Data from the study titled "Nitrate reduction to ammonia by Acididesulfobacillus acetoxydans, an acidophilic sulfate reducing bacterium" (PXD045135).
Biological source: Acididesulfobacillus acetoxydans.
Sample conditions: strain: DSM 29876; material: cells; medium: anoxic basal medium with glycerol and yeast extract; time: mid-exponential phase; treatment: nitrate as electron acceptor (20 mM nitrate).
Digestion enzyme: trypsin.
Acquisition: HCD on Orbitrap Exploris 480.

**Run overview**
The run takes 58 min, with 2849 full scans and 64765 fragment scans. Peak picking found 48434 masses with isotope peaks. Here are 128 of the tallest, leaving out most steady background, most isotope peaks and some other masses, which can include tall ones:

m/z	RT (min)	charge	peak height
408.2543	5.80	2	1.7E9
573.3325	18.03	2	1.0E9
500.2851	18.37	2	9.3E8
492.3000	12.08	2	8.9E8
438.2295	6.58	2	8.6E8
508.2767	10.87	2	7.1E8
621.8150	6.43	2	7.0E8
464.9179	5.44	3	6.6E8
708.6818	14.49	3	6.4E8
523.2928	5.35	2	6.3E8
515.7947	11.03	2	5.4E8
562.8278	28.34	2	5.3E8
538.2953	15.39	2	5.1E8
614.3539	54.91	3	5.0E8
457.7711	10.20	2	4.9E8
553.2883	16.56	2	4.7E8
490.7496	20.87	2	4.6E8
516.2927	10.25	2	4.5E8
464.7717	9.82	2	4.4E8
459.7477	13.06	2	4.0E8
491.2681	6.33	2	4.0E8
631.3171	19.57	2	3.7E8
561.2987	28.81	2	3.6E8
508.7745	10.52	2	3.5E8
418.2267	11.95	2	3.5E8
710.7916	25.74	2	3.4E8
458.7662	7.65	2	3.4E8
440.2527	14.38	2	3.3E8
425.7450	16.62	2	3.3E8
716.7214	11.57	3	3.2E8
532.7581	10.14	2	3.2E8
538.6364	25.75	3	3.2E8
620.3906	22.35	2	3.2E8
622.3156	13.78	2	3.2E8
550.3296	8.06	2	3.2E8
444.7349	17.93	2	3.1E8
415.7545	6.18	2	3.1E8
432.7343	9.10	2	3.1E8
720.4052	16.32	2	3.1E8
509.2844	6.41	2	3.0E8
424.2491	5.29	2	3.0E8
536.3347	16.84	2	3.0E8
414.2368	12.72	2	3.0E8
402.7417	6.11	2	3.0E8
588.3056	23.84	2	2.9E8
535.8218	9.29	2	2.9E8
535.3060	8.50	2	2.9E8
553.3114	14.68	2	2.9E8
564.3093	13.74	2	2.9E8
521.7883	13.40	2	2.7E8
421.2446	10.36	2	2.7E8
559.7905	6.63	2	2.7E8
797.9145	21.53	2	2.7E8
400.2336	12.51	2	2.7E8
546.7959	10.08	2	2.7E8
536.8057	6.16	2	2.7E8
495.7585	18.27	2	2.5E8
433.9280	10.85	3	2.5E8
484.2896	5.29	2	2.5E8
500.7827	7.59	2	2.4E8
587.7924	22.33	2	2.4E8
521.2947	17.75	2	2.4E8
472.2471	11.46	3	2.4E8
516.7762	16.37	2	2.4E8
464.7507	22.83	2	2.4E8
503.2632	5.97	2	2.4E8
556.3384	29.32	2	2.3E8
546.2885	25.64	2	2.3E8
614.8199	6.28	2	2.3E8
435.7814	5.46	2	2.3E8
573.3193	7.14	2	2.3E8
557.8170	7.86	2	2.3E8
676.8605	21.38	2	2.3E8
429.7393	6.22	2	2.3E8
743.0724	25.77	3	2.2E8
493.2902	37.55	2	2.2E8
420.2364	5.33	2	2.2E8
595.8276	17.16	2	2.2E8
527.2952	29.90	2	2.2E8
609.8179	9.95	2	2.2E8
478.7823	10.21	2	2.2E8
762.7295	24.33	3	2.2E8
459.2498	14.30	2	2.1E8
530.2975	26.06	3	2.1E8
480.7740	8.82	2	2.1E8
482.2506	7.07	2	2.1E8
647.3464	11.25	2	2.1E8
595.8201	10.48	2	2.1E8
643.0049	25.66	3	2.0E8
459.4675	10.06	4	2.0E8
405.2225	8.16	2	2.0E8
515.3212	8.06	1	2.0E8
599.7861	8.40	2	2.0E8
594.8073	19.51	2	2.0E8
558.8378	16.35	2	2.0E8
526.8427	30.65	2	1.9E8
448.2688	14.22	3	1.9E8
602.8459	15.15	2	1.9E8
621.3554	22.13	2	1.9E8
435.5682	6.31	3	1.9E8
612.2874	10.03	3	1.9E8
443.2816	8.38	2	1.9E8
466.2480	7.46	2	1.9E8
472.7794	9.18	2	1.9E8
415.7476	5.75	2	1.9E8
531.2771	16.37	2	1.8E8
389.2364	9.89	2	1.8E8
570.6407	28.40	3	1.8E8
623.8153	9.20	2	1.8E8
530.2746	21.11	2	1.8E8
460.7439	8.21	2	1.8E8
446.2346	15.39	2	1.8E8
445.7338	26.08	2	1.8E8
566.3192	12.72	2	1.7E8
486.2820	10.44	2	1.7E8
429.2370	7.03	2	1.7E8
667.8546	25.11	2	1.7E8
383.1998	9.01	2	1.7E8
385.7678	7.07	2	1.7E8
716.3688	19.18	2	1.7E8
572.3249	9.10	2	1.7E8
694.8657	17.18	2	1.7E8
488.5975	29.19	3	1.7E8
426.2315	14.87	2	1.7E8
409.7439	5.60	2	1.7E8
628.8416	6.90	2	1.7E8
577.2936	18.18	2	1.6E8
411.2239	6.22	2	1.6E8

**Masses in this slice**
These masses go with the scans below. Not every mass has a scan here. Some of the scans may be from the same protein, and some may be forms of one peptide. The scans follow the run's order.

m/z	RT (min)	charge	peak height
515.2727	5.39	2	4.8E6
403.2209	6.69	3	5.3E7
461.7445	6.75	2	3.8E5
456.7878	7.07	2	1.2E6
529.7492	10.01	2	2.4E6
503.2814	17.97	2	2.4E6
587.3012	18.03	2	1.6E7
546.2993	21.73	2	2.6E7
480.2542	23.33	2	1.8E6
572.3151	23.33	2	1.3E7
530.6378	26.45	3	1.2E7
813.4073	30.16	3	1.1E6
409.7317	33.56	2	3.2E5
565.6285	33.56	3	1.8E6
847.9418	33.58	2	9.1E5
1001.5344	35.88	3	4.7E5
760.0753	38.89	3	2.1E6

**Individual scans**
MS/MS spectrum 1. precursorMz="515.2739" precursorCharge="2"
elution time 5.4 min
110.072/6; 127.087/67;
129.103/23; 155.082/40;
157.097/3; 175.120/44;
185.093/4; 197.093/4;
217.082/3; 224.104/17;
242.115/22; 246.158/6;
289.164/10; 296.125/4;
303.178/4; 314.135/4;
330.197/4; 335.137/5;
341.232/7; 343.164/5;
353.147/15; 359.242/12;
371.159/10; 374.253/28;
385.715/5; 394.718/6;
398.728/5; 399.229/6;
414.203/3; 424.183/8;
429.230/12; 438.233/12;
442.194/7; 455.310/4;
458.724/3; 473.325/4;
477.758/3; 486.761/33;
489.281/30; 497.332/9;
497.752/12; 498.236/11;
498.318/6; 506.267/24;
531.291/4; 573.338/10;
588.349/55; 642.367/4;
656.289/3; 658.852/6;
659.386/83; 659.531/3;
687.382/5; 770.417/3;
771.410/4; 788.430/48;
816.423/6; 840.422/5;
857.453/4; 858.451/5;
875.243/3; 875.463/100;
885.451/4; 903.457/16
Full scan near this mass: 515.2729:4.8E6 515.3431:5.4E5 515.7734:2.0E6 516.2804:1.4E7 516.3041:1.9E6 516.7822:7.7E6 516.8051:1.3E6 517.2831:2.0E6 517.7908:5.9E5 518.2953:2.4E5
Marked peaks: 175.120 y1 | 246.158 y2 | 374.253 y3 | 489.281 y4 | 588.349 y5 | 659.386 y6 | 330.197 y6++ | 788.430 y7 | 394.718 y7++ | 875.463 y8 | 438.233 y8++ | 486.761 y9++ | 155.082 b2 | 242.115 b3 | 371.159 b4 | 442.194 b5 | 656.289 b7 | 770.417 y7-H2O | 771.410 y7-NH3 | 385.715 y7-H2O++ | 857.453 y8-H2O | 429.230 y8-H2O++ | 477.758 y9-H2O++ | 224.104 b3-H2O | 353.147 b4-H2O | 424.183 b5-H2O | 127.087 a2 | 343.164 a4 | 414.203 a5 | 506.267 parent-H2O++ | 157.097 internal-PS-CO | 185.093 internal-PS | 217.082 internal-SE | 296.125 internal-PSE-H2O | 314.135 internal-PSE
Best hit: GPSEAVDKAR
Probability correct: 99%

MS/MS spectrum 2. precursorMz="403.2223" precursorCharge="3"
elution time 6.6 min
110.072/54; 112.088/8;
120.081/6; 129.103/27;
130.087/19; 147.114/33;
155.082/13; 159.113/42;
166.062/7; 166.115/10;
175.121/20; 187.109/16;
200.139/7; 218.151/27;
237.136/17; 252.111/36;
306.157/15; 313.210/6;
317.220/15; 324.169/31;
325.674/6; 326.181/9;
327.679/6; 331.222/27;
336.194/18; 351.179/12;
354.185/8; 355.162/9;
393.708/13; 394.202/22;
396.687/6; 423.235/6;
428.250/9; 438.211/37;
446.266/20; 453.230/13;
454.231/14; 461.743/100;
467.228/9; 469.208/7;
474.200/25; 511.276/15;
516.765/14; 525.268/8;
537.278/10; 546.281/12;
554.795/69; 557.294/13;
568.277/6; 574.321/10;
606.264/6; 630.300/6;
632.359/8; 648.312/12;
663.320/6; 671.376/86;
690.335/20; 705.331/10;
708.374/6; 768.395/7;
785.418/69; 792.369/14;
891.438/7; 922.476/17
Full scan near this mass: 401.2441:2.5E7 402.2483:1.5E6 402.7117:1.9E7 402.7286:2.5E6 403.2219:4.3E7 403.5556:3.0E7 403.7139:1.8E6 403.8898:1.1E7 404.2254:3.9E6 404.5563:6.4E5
Marked peaks: 147.114 y1 | 218.151 y2 | 317.220 y3 | 159.113 y3++ | 446.266 y4 | 574.321 y5 | 671.376 y6 | 336.194 y6++ | 785.418 y7 | 922.476 y8 | 461.743 y8++ | 511.276 y9++ | 554.795 y10++ | 187.109 b2 | 423.235 b4 | 537.278 b5 | 891.438 b8 | 129.103 y1-H2O | 130.087 y1-NH3 | 200.139 y2-H2O | 428.250 y4-H2O | 557.294 y5-NH3 | 327.679 y6-NH3++ | 768.395 y7-NH3 | 453.230 y8-NH3++ | 546.281 y10-NH3++ | 237.136 internal-VH | 252.111 internal-HN | 306.157 internal-SVH-H2O | 324.169 internal-SVH | 351.179 internal-VHN | 355.162 internal-PQE | 438.211 internal-SVHN | 454.231 internal-PQEV | 469.208 internal-NPQE | 525.268 internal-PQEVA | 110.072 Imm-H
Best hit: VSVHNPQEVAK
Probability correct: 99%

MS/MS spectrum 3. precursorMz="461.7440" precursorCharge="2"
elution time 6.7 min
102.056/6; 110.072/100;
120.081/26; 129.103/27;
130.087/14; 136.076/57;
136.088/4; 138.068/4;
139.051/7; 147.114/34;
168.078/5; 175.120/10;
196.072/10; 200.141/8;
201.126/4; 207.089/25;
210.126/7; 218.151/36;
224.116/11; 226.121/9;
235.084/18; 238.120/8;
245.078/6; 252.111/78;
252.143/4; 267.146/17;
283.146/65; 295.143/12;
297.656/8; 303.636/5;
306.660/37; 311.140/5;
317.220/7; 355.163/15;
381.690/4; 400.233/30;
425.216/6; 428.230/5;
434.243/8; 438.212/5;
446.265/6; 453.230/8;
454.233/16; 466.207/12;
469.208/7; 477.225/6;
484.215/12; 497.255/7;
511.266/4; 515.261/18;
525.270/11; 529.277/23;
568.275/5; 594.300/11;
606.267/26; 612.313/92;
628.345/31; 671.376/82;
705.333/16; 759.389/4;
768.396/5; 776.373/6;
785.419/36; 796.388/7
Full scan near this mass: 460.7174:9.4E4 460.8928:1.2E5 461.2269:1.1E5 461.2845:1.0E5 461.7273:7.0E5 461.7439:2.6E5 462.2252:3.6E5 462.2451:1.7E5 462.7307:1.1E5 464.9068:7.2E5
Relative to scan 2, this peptide measures about 285.17 Da lighter. The peaks in common include that scan's y1, y2, y3, y4, y6 and y7. Shifted by that mass: scan 2's b5 to 252.111 (b2 here), b8 to 606.267 (b5 here).
Marked peaks: 147.114 y1 | 218.151 y2 | 317.220 y3 | 446.265 y4 | 671.376 y6 | 785.419 y7 | 252.111 b2 | 477.225 b4 | 606.267 b5 | 303.636 b5++ | 705.333 b6 | 776.373 b7 | 129.103 y1-H2O | 130.087 y1-NH3 | 200.141 y2-H2O | 201.126 y2-NH3 | 768.396 y7-NH3 | 235.084 b2-NH3 | 224.116 a2 | 453.230 parent-NH3++ | 226.121 internal-PQ | 355.163 internal-PQE | 454.233 internal-PQEV | 469.208 internal-NPQE | 525.270 internal-PQEVA | 102.056 Imm-E | 110.072 Imm-H
Best hit: HNPQEVAK
Probability correct: 99%

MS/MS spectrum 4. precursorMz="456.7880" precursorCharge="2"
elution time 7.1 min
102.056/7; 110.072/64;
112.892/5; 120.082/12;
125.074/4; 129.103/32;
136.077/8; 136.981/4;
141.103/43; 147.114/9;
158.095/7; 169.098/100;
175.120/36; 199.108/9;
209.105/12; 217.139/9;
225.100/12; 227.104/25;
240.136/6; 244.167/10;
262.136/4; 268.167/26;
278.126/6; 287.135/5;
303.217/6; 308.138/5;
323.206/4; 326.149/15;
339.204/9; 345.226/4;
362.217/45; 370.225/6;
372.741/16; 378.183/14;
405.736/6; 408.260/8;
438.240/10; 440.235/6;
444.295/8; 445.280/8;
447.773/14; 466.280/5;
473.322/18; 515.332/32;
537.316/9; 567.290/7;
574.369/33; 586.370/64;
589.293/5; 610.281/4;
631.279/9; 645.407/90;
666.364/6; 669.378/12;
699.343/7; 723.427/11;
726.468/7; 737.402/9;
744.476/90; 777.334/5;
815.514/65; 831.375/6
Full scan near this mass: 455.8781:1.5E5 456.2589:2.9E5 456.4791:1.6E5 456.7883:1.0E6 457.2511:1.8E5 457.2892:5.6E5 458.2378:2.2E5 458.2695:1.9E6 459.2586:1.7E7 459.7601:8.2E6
Marked peaks: 175.120 y1 | 303.217 y2 | 473.322 y4 | 574.369 y5 | 645.407 y6 | 323.206 y6++ | 744.476 y7 | 372.741 y7++ | 815.514 y8 | 408.260 y8++ | 169.098 b2 | 268.167 b3 | 339.204 b4 | 158.095 y1-NH3 | 726.468 y7-H2O | 141.103 a2
Best hit: PAVATGIKR
Probability correct: 99%

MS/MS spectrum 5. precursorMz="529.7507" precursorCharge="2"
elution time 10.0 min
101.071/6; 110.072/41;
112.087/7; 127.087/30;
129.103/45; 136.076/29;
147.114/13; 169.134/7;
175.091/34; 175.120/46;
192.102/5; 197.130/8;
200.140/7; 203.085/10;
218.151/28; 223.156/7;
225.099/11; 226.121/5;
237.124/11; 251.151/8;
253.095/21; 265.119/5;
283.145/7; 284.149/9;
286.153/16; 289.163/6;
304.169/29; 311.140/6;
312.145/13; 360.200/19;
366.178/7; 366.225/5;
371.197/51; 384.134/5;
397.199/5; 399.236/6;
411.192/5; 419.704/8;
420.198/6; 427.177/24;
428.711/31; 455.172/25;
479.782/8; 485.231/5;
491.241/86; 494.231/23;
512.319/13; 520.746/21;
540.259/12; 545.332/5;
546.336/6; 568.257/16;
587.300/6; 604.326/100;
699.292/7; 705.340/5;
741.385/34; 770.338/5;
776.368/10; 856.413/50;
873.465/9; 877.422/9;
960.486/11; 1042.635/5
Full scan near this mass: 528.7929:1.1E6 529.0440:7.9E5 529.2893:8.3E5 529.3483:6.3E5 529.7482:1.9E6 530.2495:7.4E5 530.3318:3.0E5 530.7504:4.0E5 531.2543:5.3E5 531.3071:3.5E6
Marked peaks: 175.120 y1 | 289.163 y2 | 360.200 y3 | 491.241 y4 | 604.326 y5 | 741.385 y6 | 371.197 y6++ | 856.413 y7 | 428.711 y7++ | 494.231 y8++ | 203.085 b2 | 455.172 b4 | 568.257 b5 | 699.292 b6 | 770.338 b7 | 587.300 y5-NH3 | 419.704 y7-H2O++ | 420.198 y7-NH3++ | 485.231 y8-H2O++ | 175.091 a2 | 427.177 a4 | 540.259 a5 | 520.746 parent-H2O++ | 223.156 internal-HL-CO | 225.099 internal-DH-CO | 251.151 internal-HL | 253.095 internal-DH | 366.178 internal-DHL | 384.134 internal-MDH | 110.072 Imm-H | 112.087 Imm-R-NH3
Best hit: AMDHLMANR
Probability correct: 99%

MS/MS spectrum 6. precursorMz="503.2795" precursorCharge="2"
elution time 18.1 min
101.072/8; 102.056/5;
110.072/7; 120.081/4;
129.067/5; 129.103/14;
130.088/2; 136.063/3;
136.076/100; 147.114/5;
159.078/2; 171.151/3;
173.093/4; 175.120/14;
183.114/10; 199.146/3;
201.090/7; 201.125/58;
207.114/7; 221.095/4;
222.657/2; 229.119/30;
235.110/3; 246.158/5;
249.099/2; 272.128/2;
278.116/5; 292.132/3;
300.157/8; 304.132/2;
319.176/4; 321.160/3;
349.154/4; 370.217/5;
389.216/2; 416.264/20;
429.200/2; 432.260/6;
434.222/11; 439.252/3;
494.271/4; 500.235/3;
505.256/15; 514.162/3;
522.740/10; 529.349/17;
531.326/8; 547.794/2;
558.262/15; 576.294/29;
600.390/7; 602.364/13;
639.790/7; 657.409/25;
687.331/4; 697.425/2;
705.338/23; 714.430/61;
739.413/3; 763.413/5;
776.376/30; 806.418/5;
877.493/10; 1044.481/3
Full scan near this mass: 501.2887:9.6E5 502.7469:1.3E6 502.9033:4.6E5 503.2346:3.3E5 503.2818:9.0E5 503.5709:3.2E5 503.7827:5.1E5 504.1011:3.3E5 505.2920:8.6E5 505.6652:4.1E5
Marked peaks: 175.120 y1 | 246.158 y2 | 416.264 y4 | 529.349 y5 | 600.390 y6 | 657.409 y7 | 714.430 y8 | 877.493 y9 | 439.252 y9++ | 129.067 b2 | 292.132 b3 | 349.154 b4 | 101.072 a2 | 321.160 a4 | 494.271 parent-H2O++ | 207.114 internal-AY-CO | 221.095 internal-YG | 235.110 internal-AY | 278.116 internal-YGG | 136.076 Imm-Y
Best hit: GAYGGALGIAR
Probability correct: 99%
Probable co-eluting peptide: DLAEAAGMAR (2+), giving 229.119 b2 | 300.157 b3 | 429.200 b4 | 434.222 y4 | 505.256 y5 | 576.294 y6 | 705.338 y7 | 776.376 y8

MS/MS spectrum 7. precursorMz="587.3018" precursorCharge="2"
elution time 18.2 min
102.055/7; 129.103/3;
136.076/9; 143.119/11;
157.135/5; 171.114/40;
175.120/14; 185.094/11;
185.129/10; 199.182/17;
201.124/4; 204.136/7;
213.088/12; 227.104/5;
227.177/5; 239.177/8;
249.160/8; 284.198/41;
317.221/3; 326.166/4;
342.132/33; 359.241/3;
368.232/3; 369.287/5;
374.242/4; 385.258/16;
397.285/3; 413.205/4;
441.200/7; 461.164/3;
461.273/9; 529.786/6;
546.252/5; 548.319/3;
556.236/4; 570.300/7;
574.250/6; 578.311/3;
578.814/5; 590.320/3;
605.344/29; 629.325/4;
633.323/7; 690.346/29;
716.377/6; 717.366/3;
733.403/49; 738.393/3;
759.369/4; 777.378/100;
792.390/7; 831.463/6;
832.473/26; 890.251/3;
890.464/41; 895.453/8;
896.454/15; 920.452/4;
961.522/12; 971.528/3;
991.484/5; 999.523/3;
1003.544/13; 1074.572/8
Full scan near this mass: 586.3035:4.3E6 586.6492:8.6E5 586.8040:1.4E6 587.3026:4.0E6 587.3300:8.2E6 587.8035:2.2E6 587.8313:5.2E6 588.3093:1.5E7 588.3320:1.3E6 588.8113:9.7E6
Marked peaks: 175.120 y1 | 385.258 y3 | 548.319 y4 | 605.344 y5 | 733.403 y6 | 832.473 y7 | 961.522 y8 | 529.786 y9++ | 213.088 b2 | 342.132 b3 | 441.200 b4 | 368.232 y3-NH3 | 716.377 y6-NH3 | 185.094 a2 | 413.205 a4 | 102.055 Imm-E | 136.076 Imm-Y
Best hit: DPEVQGYPIR
Probability correct: 99%

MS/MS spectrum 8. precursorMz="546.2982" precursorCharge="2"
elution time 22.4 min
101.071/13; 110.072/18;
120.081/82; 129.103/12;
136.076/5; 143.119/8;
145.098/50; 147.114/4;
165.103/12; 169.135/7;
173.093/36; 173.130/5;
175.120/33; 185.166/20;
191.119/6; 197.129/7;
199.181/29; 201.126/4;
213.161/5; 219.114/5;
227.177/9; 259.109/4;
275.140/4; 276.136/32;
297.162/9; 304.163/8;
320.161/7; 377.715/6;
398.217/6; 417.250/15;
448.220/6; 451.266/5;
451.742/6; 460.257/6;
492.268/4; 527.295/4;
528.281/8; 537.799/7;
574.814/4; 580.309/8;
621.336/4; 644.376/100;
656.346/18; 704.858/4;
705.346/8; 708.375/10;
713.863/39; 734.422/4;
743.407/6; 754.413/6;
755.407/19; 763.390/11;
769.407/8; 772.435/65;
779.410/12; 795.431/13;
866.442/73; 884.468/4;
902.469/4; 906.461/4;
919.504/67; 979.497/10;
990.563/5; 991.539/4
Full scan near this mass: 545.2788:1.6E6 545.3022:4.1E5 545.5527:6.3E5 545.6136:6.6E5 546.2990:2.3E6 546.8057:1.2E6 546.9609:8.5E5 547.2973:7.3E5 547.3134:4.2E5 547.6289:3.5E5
Marked peaks: 175.120 y1 | 304.163 y2 | 417.250 y3 | 644.376 y5 | 772.435 y6 | 919.504 y7 | 460.257 y7++ | 173.093 b2 | 320.161 b3 | 448.220 b4 | 527.295 y4-H2O | 528.281 y4-NH3 | 755.407 y6-NH3 | 377.715 y6-H2O++ | 902.469 y7-NH3 | 451.742 y7-NH3++ | 145.098 a2 | 191.119 internal-AF-CO | 219.114 internal-AF | 276.136 internal-FQ | 101.071 Imm-Q | 120.081 Imm-F
Best hit: TAFQVQLER
Probability correct: 99%
Probable co-eluting peptide: LLSAQELYR (2+), giving 227.177 b2 | 451.266 y3 | 580.309 y4 | 708.375 y5 | 779.410 y6 | 866.442 y7

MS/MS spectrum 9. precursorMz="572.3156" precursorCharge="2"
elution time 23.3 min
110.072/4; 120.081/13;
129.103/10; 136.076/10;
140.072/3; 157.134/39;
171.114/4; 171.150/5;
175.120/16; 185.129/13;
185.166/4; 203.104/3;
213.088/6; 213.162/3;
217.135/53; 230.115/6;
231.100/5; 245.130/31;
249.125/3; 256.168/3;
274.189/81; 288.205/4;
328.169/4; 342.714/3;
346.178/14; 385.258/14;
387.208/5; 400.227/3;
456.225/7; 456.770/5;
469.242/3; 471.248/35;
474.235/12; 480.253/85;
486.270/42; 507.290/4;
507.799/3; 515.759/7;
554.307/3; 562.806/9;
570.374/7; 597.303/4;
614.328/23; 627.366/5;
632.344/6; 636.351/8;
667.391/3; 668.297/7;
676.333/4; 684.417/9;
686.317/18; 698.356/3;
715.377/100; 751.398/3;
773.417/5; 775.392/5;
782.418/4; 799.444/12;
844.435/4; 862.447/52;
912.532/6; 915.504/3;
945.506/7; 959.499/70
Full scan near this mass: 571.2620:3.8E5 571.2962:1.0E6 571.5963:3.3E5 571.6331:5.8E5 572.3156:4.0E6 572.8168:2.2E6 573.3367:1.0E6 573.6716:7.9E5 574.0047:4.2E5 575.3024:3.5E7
Marked peaks: 175.120 y1 | 274.189 y2 | 486.270 y4 | 614.328 y5 | 715.377 y6 | 862.447 y7 | 959.499 y8 | 480.253 y8++ | 185.129 b2 | 469.242 y4-NH3 | 597.303 y5-NH3 | 698.356 y6-NH3 | 844.435 y7-H2O | 471.248 y8-H2O++ | 157.134 a2 | 213.088 internal-PD | 217.135 internal-PF-CO | 230.115 internal-TQ | 245.130 internal-PF | 249.125 internal-FT | 328.169 internal-PFT-H2O | 346.178 internal-PFT | 474.235 internal-PFTQ | 686.317 internal-PFTQPD | 120.081 Imm-F
Best hit: ALPFTQPDVR
Probability correct: 99%

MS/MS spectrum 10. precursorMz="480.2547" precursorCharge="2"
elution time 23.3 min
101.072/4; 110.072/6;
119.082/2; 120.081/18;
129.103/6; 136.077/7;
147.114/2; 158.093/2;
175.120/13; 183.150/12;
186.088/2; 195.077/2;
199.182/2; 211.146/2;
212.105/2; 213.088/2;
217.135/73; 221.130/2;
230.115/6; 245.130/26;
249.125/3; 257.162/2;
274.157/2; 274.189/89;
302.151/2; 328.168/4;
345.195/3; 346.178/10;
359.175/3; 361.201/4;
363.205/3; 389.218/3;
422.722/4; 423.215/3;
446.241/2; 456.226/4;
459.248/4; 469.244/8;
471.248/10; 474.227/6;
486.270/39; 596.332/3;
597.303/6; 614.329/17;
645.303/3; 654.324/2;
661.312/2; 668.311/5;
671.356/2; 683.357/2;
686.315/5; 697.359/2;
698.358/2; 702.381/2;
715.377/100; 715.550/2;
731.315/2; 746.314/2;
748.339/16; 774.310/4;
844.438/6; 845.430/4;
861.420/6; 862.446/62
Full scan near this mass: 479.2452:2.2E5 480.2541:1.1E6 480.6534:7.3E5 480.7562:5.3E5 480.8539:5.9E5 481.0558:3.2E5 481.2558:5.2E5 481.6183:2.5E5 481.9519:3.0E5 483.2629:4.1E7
Against scan 9, the neutral mass is about 184.12 Da lighter. The two peak together, so the shorter may have broken off the longer in the ion source. Shared peaks include scan 9's y1, y2, y4, y5, y6 and y7.
Marked peaks: 175.120 y1 | 274.189 y2 | 389.218 y3 | 486.270 y4 | 614.329 y5 | 715.377 y6 | 862.446 y7 | 245.130 b2 | 346.178 b3 | 686.315 b6 | 158.093 y1-NH3 | 257.162 y2-NH3 | 469.244 y4-NH3 | 597.303 y5-NH3 | 844.438 y7-H2O | 422.722 y7-H2O++ | 423.215 y7-NH3++ | 328.168 b3-H2O | 456.226 b4-H2O | 668.311 b6-H2O | 217.135 a2 | 471.248 parent-H2O++ | 212.105 internal-TQ-H2O | 213.088 internal-PD | 221.130 internal-FT-CO | 230.115 internal-TQ | 249.125 internal-FT | 101.072 Imm-Q | 120.081 Imm-F
Best hit: PFTQPDVR
Probability correct: 99%

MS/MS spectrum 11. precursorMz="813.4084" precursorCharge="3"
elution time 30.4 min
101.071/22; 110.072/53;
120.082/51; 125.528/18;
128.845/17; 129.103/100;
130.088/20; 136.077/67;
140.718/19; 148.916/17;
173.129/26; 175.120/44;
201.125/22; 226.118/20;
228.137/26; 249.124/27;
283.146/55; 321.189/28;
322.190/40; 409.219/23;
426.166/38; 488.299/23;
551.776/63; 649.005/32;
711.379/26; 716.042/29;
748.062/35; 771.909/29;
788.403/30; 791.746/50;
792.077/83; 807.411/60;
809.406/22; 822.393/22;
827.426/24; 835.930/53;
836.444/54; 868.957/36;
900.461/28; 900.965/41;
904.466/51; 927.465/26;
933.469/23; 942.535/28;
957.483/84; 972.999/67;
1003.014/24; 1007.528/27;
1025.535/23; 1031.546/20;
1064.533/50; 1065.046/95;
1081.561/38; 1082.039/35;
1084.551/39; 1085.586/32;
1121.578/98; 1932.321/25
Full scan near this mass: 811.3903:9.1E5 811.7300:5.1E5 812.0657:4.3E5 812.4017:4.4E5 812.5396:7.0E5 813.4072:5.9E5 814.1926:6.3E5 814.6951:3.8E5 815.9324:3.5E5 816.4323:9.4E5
Marked peaks: 175.120 y1 | 409.219 y3 | 551.776 y9++ | 771.909 y13++ | 835.930 y15++ | 900.461 y16++ | 957.483 y17++ | 1064.533 y19++ | 426.166 b3 | 827.426 y15-NH3++ | 283.146 a2 | 110.072 Imm-H | 120.082 Imm-F | 136.077 Imm-Y | 900.965 y16++ 13C
Best hit: FYDVNEGAILVDGHDIRDFSR
Probability correct: 90%

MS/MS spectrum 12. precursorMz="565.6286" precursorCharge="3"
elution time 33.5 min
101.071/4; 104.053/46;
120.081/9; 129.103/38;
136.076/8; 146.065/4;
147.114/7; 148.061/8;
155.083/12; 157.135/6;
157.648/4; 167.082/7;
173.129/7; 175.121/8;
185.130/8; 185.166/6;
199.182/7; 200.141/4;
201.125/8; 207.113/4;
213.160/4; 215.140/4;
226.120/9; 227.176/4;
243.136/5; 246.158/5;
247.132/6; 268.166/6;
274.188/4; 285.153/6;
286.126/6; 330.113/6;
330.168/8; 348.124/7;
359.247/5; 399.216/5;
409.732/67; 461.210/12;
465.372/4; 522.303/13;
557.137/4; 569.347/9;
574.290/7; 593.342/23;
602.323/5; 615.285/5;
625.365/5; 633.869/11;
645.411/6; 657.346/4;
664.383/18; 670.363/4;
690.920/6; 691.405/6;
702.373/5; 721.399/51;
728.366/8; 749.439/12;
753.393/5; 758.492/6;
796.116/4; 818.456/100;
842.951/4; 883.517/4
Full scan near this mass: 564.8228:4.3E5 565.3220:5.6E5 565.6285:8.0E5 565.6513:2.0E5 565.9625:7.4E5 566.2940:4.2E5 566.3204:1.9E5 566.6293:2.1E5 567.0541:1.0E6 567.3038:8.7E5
Marked peaks: 175.121 y1 | 246.158 y2 | 359.247 y3 | 522.303 y4 | 593.342 y5 | 664.383 y6 | 721.399 y7 | 818.456 y8 | 409.732 y8++ | 348.124 b3 | 461.210 b4 | 574.290 b5 | 330.113 b3-H2O | 728.366 b7-H2O | 155.083 internal-PG | 157.135 internal-LA-CO | 185.130 internal-LA | 199.182 internal-IL-CO | 215.140 internal-EI-CO | 226.120 internal-PGA | 227.176 internal-IL | 243.136 internal-EI | 286.126 internal-MPG | 330.168 internal-SEI | 104.053 Imm-M | 136.076 Imm-Y
Best hit: MSEILATMPGAAYIAR
Probability correct: 99%

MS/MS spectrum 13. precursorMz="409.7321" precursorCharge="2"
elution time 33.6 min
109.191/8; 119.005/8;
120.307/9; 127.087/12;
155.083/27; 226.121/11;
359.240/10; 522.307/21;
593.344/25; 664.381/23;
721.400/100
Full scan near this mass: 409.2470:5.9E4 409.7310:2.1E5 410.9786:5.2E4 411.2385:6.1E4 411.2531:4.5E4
Relative to scan 12, the neutral mass is about 876.41 Da lighter. The two peak together, so the shorter may have broken off the longer in the ion source. The peaks in common include that scan's y3, y4, y5, y6 and y7.
Marked peaks: 359.240 y3 | 522.307 y4 | 593.344 y5 | 664.381 y6 | 721.400 y7 | 155.083 b2 | 226.121 b3 | 127.087 a2
Best hit: PGAAYIAR
Probability correct: 99%

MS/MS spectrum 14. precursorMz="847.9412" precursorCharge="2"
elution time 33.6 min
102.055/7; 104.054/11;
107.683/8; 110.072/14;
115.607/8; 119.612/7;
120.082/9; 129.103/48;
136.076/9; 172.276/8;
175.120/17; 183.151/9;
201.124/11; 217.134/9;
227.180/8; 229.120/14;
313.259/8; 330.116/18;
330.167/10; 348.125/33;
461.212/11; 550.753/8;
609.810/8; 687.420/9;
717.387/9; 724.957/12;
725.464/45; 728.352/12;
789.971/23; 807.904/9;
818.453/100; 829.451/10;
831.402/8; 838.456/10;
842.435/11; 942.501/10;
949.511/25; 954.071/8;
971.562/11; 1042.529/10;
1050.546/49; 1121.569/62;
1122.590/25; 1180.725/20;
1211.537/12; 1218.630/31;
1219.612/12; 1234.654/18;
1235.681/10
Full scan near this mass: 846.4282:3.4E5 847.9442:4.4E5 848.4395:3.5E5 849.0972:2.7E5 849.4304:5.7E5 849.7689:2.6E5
The same neutral mass as scan 12, at another charge and at about the same time. Shared peaks include that scan's b3, b4, y1 and y8.
Marked peaks: 175.120 y1 | 818.453 y8 | 949.511 y9 | 1050.546 y10 | 1121.569 y11 | 1234.654 y12 | 348.125 b3 | 461.212 b4 | 330.116 b3-H2O | 728.352 b7-H2O | 330.167 internal-SEI | 102.055 Imm-E | 104.054 Imm-M | 136.076 Imm-Y
Best hit: MSEILATMPGAAYIAR
Probability correct: 90%

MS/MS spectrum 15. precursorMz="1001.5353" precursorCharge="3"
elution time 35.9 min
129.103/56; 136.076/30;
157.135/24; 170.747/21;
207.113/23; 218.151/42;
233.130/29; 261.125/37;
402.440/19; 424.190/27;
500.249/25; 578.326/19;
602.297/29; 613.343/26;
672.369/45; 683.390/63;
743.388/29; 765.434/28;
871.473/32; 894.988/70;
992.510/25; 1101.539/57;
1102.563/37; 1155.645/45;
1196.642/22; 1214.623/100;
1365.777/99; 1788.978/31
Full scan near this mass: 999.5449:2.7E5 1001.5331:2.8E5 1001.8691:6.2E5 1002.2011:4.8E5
Marked peaks: 218.151 y2 | 672.369 y6 | 743.388 y7 | 871.473 y8 | 1155.645 y11 | 578.326 y11++ | 1365.777 y13 | 683.390 y13++ | 1788.978 y16 | 894.988 y16++ | 500.249 b4 | 613.343 b5 | 1101.539 b9 | 1214.623 b10 | 157.135 a2 | 233.130 internal-PY-CO | 261.125 internal-PY | 424.190 internal-PYY | 136.076 Imm-Y
Best hit: ALEWLKDNMIPYYPLGVQKAPEEVKA
Probability correct: 90%

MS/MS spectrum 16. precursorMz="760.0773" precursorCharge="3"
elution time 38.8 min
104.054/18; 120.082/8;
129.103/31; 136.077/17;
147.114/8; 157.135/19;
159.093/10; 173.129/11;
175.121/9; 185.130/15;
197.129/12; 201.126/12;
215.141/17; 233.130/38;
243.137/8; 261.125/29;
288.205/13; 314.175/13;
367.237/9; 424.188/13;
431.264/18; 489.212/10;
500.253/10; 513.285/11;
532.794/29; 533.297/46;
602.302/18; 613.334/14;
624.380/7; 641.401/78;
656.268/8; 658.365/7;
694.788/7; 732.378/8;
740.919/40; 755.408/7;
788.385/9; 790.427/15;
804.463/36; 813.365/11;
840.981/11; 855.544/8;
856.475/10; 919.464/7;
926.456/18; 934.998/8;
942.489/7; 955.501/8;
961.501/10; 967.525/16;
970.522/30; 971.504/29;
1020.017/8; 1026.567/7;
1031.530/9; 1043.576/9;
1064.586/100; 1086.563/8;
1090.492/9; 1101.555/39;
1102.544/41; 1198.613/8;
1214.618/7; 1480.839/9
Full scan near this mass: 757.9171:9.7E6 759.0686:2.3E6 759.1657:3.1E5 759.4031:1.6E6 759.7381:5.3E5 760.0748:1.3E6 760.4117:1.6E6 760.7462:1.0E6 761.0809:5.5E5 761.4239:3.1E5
Against scan 15, this peptide measures about 724.37 Da lighter. Shared peaks include scan 15's b4, b5, b9 and b10. Shifted by that mass, divided by the ion's charge: scan 15's y11 to 431.264 (y4 here), y13 to 641.401 (y6 here), y16 to 1064.586 (y9 here), y16++ to 532.794 (y9++ here).
Marked peaks: 147.114 y1 | 431.264 y4 | 641.401 y6 | 804.463 y7 | 967.525 y8 | 1064.586 y9 | 532.794 y9++ | 185.130 b2 | 314.175 b3 | 500.253 b4 | 613.334 b5 | 856.475 b7 | 970.522 b8 | 1101.555 b9 | 1214.618 b10 | 129.103 y1-H2O | 624.380 y6-NH3 | 157.135 a2 | 215.141 internal-LE-CO | 233.130 internal-PY-CO | 243.137 internal-LE | 261.125 internal-PY | 367.237 internal-PLGV | 424.188 internal-PYY | 489.212 internal-KDNM | 104.054 Imm-M | 136.077 Imm-Y | 159.093 Imm-W
Best hit: ALEWLKDNMIPYYPLGVQK
Probability correct: 99%

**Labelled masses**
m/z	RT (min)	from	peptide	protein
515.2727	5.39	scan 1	GPSEAVDKAR	Anthranilate synthase (A0A8S0XC57)
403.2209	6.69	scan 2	VSVHNPQEVAK	Ketoisovalerate oxidoreductase subunit VorA (A0A8S0XY86)
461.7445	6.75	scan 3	HNPQEVAK	Ketoisovalerate oxidoreductase subunit VorA (A0A8S0XY86)
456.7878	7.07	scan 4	PAVATGIKR	Ketoisovalerate oxidoreductase subunit VorA (A0A8S0XY86)
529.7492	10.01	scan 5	AMDHLMANR	ABC transporter (A0A8S0WEK1)
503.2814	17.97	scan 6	GAYGGALGIAR	Anthranilate synthase (A0A8S0XC57)
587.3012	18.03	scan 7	DPEVQGYPIR	Ketoisovalerate oxidoreductase subunit VorA (A0A8S0XY86)
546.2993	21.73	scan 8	TAFQVQLER	Ketoisovalerate oxidoreductase subunit VorA (A0A8S0XY86)
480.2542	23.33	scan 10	PFTQPDVR	mraZ
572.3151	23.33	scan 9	ALPFTQPDVR	mraZ
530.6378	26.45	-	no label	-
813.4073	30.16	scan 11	FYDVNEGAILVDGHDIRDFSR	ABC transporter (A0A8S0WEK1)
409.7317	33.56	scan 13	PGAAYIAR	Ketoisovalerate oxidoreductase subunit VorA (A0A8S0XY86)
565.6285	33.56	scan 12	MSEILATMPGAAYIAR	Ketoisovalerate oxidoreductase subunit VorA (A0A8S0XY86)
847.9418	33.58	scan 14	MSEILATMPGAAYIAR	Ketoisovalerate oxidoreductase subunit VorA (A0A8S0XY86)
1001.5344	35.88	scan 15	ALEWLKDNMIPYYPLGVQKAPEEVKA	Ketoisovalerate oxidoreductase subunit VorA (A0A8S0XY86)
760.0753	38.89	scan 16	ALEWLKDNMIPYYPLGVQK	Ketoisovalerate oxidoreductase subunit VorA (A0A8S0XY86)

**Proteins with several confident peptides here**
- Scans 1 and 6: 2 peptides of Anthranilate synthase (DEACI_2586, A0A8S0XC57). These scans cover residues 423-432 and 531-541 of its 602 residues.
- Scans 2, 3, 4, 7, 8, 12, 13, 14, 15 and 16: 9 peptides of Ketoisovalerate oxidoreductase subunit VorA (DEACI_2535, A0A8S0XY86). These scans cover residues 73-81, 150-186, 193-201 and 224-249 of its 249 residues.
- Scans 5 and 11: 2 peptides of ABC transporter (DEACI_0864, A0A8S0WEK1). These scans cover residues 430-450 and 559-567 of its 626 residues.
- Scans 9 and 10: 2 peptides of Transcriptional regulator MraZ (mraZ, A0A8S0Y078). These scans cover residues 57-66 of its 143 residues.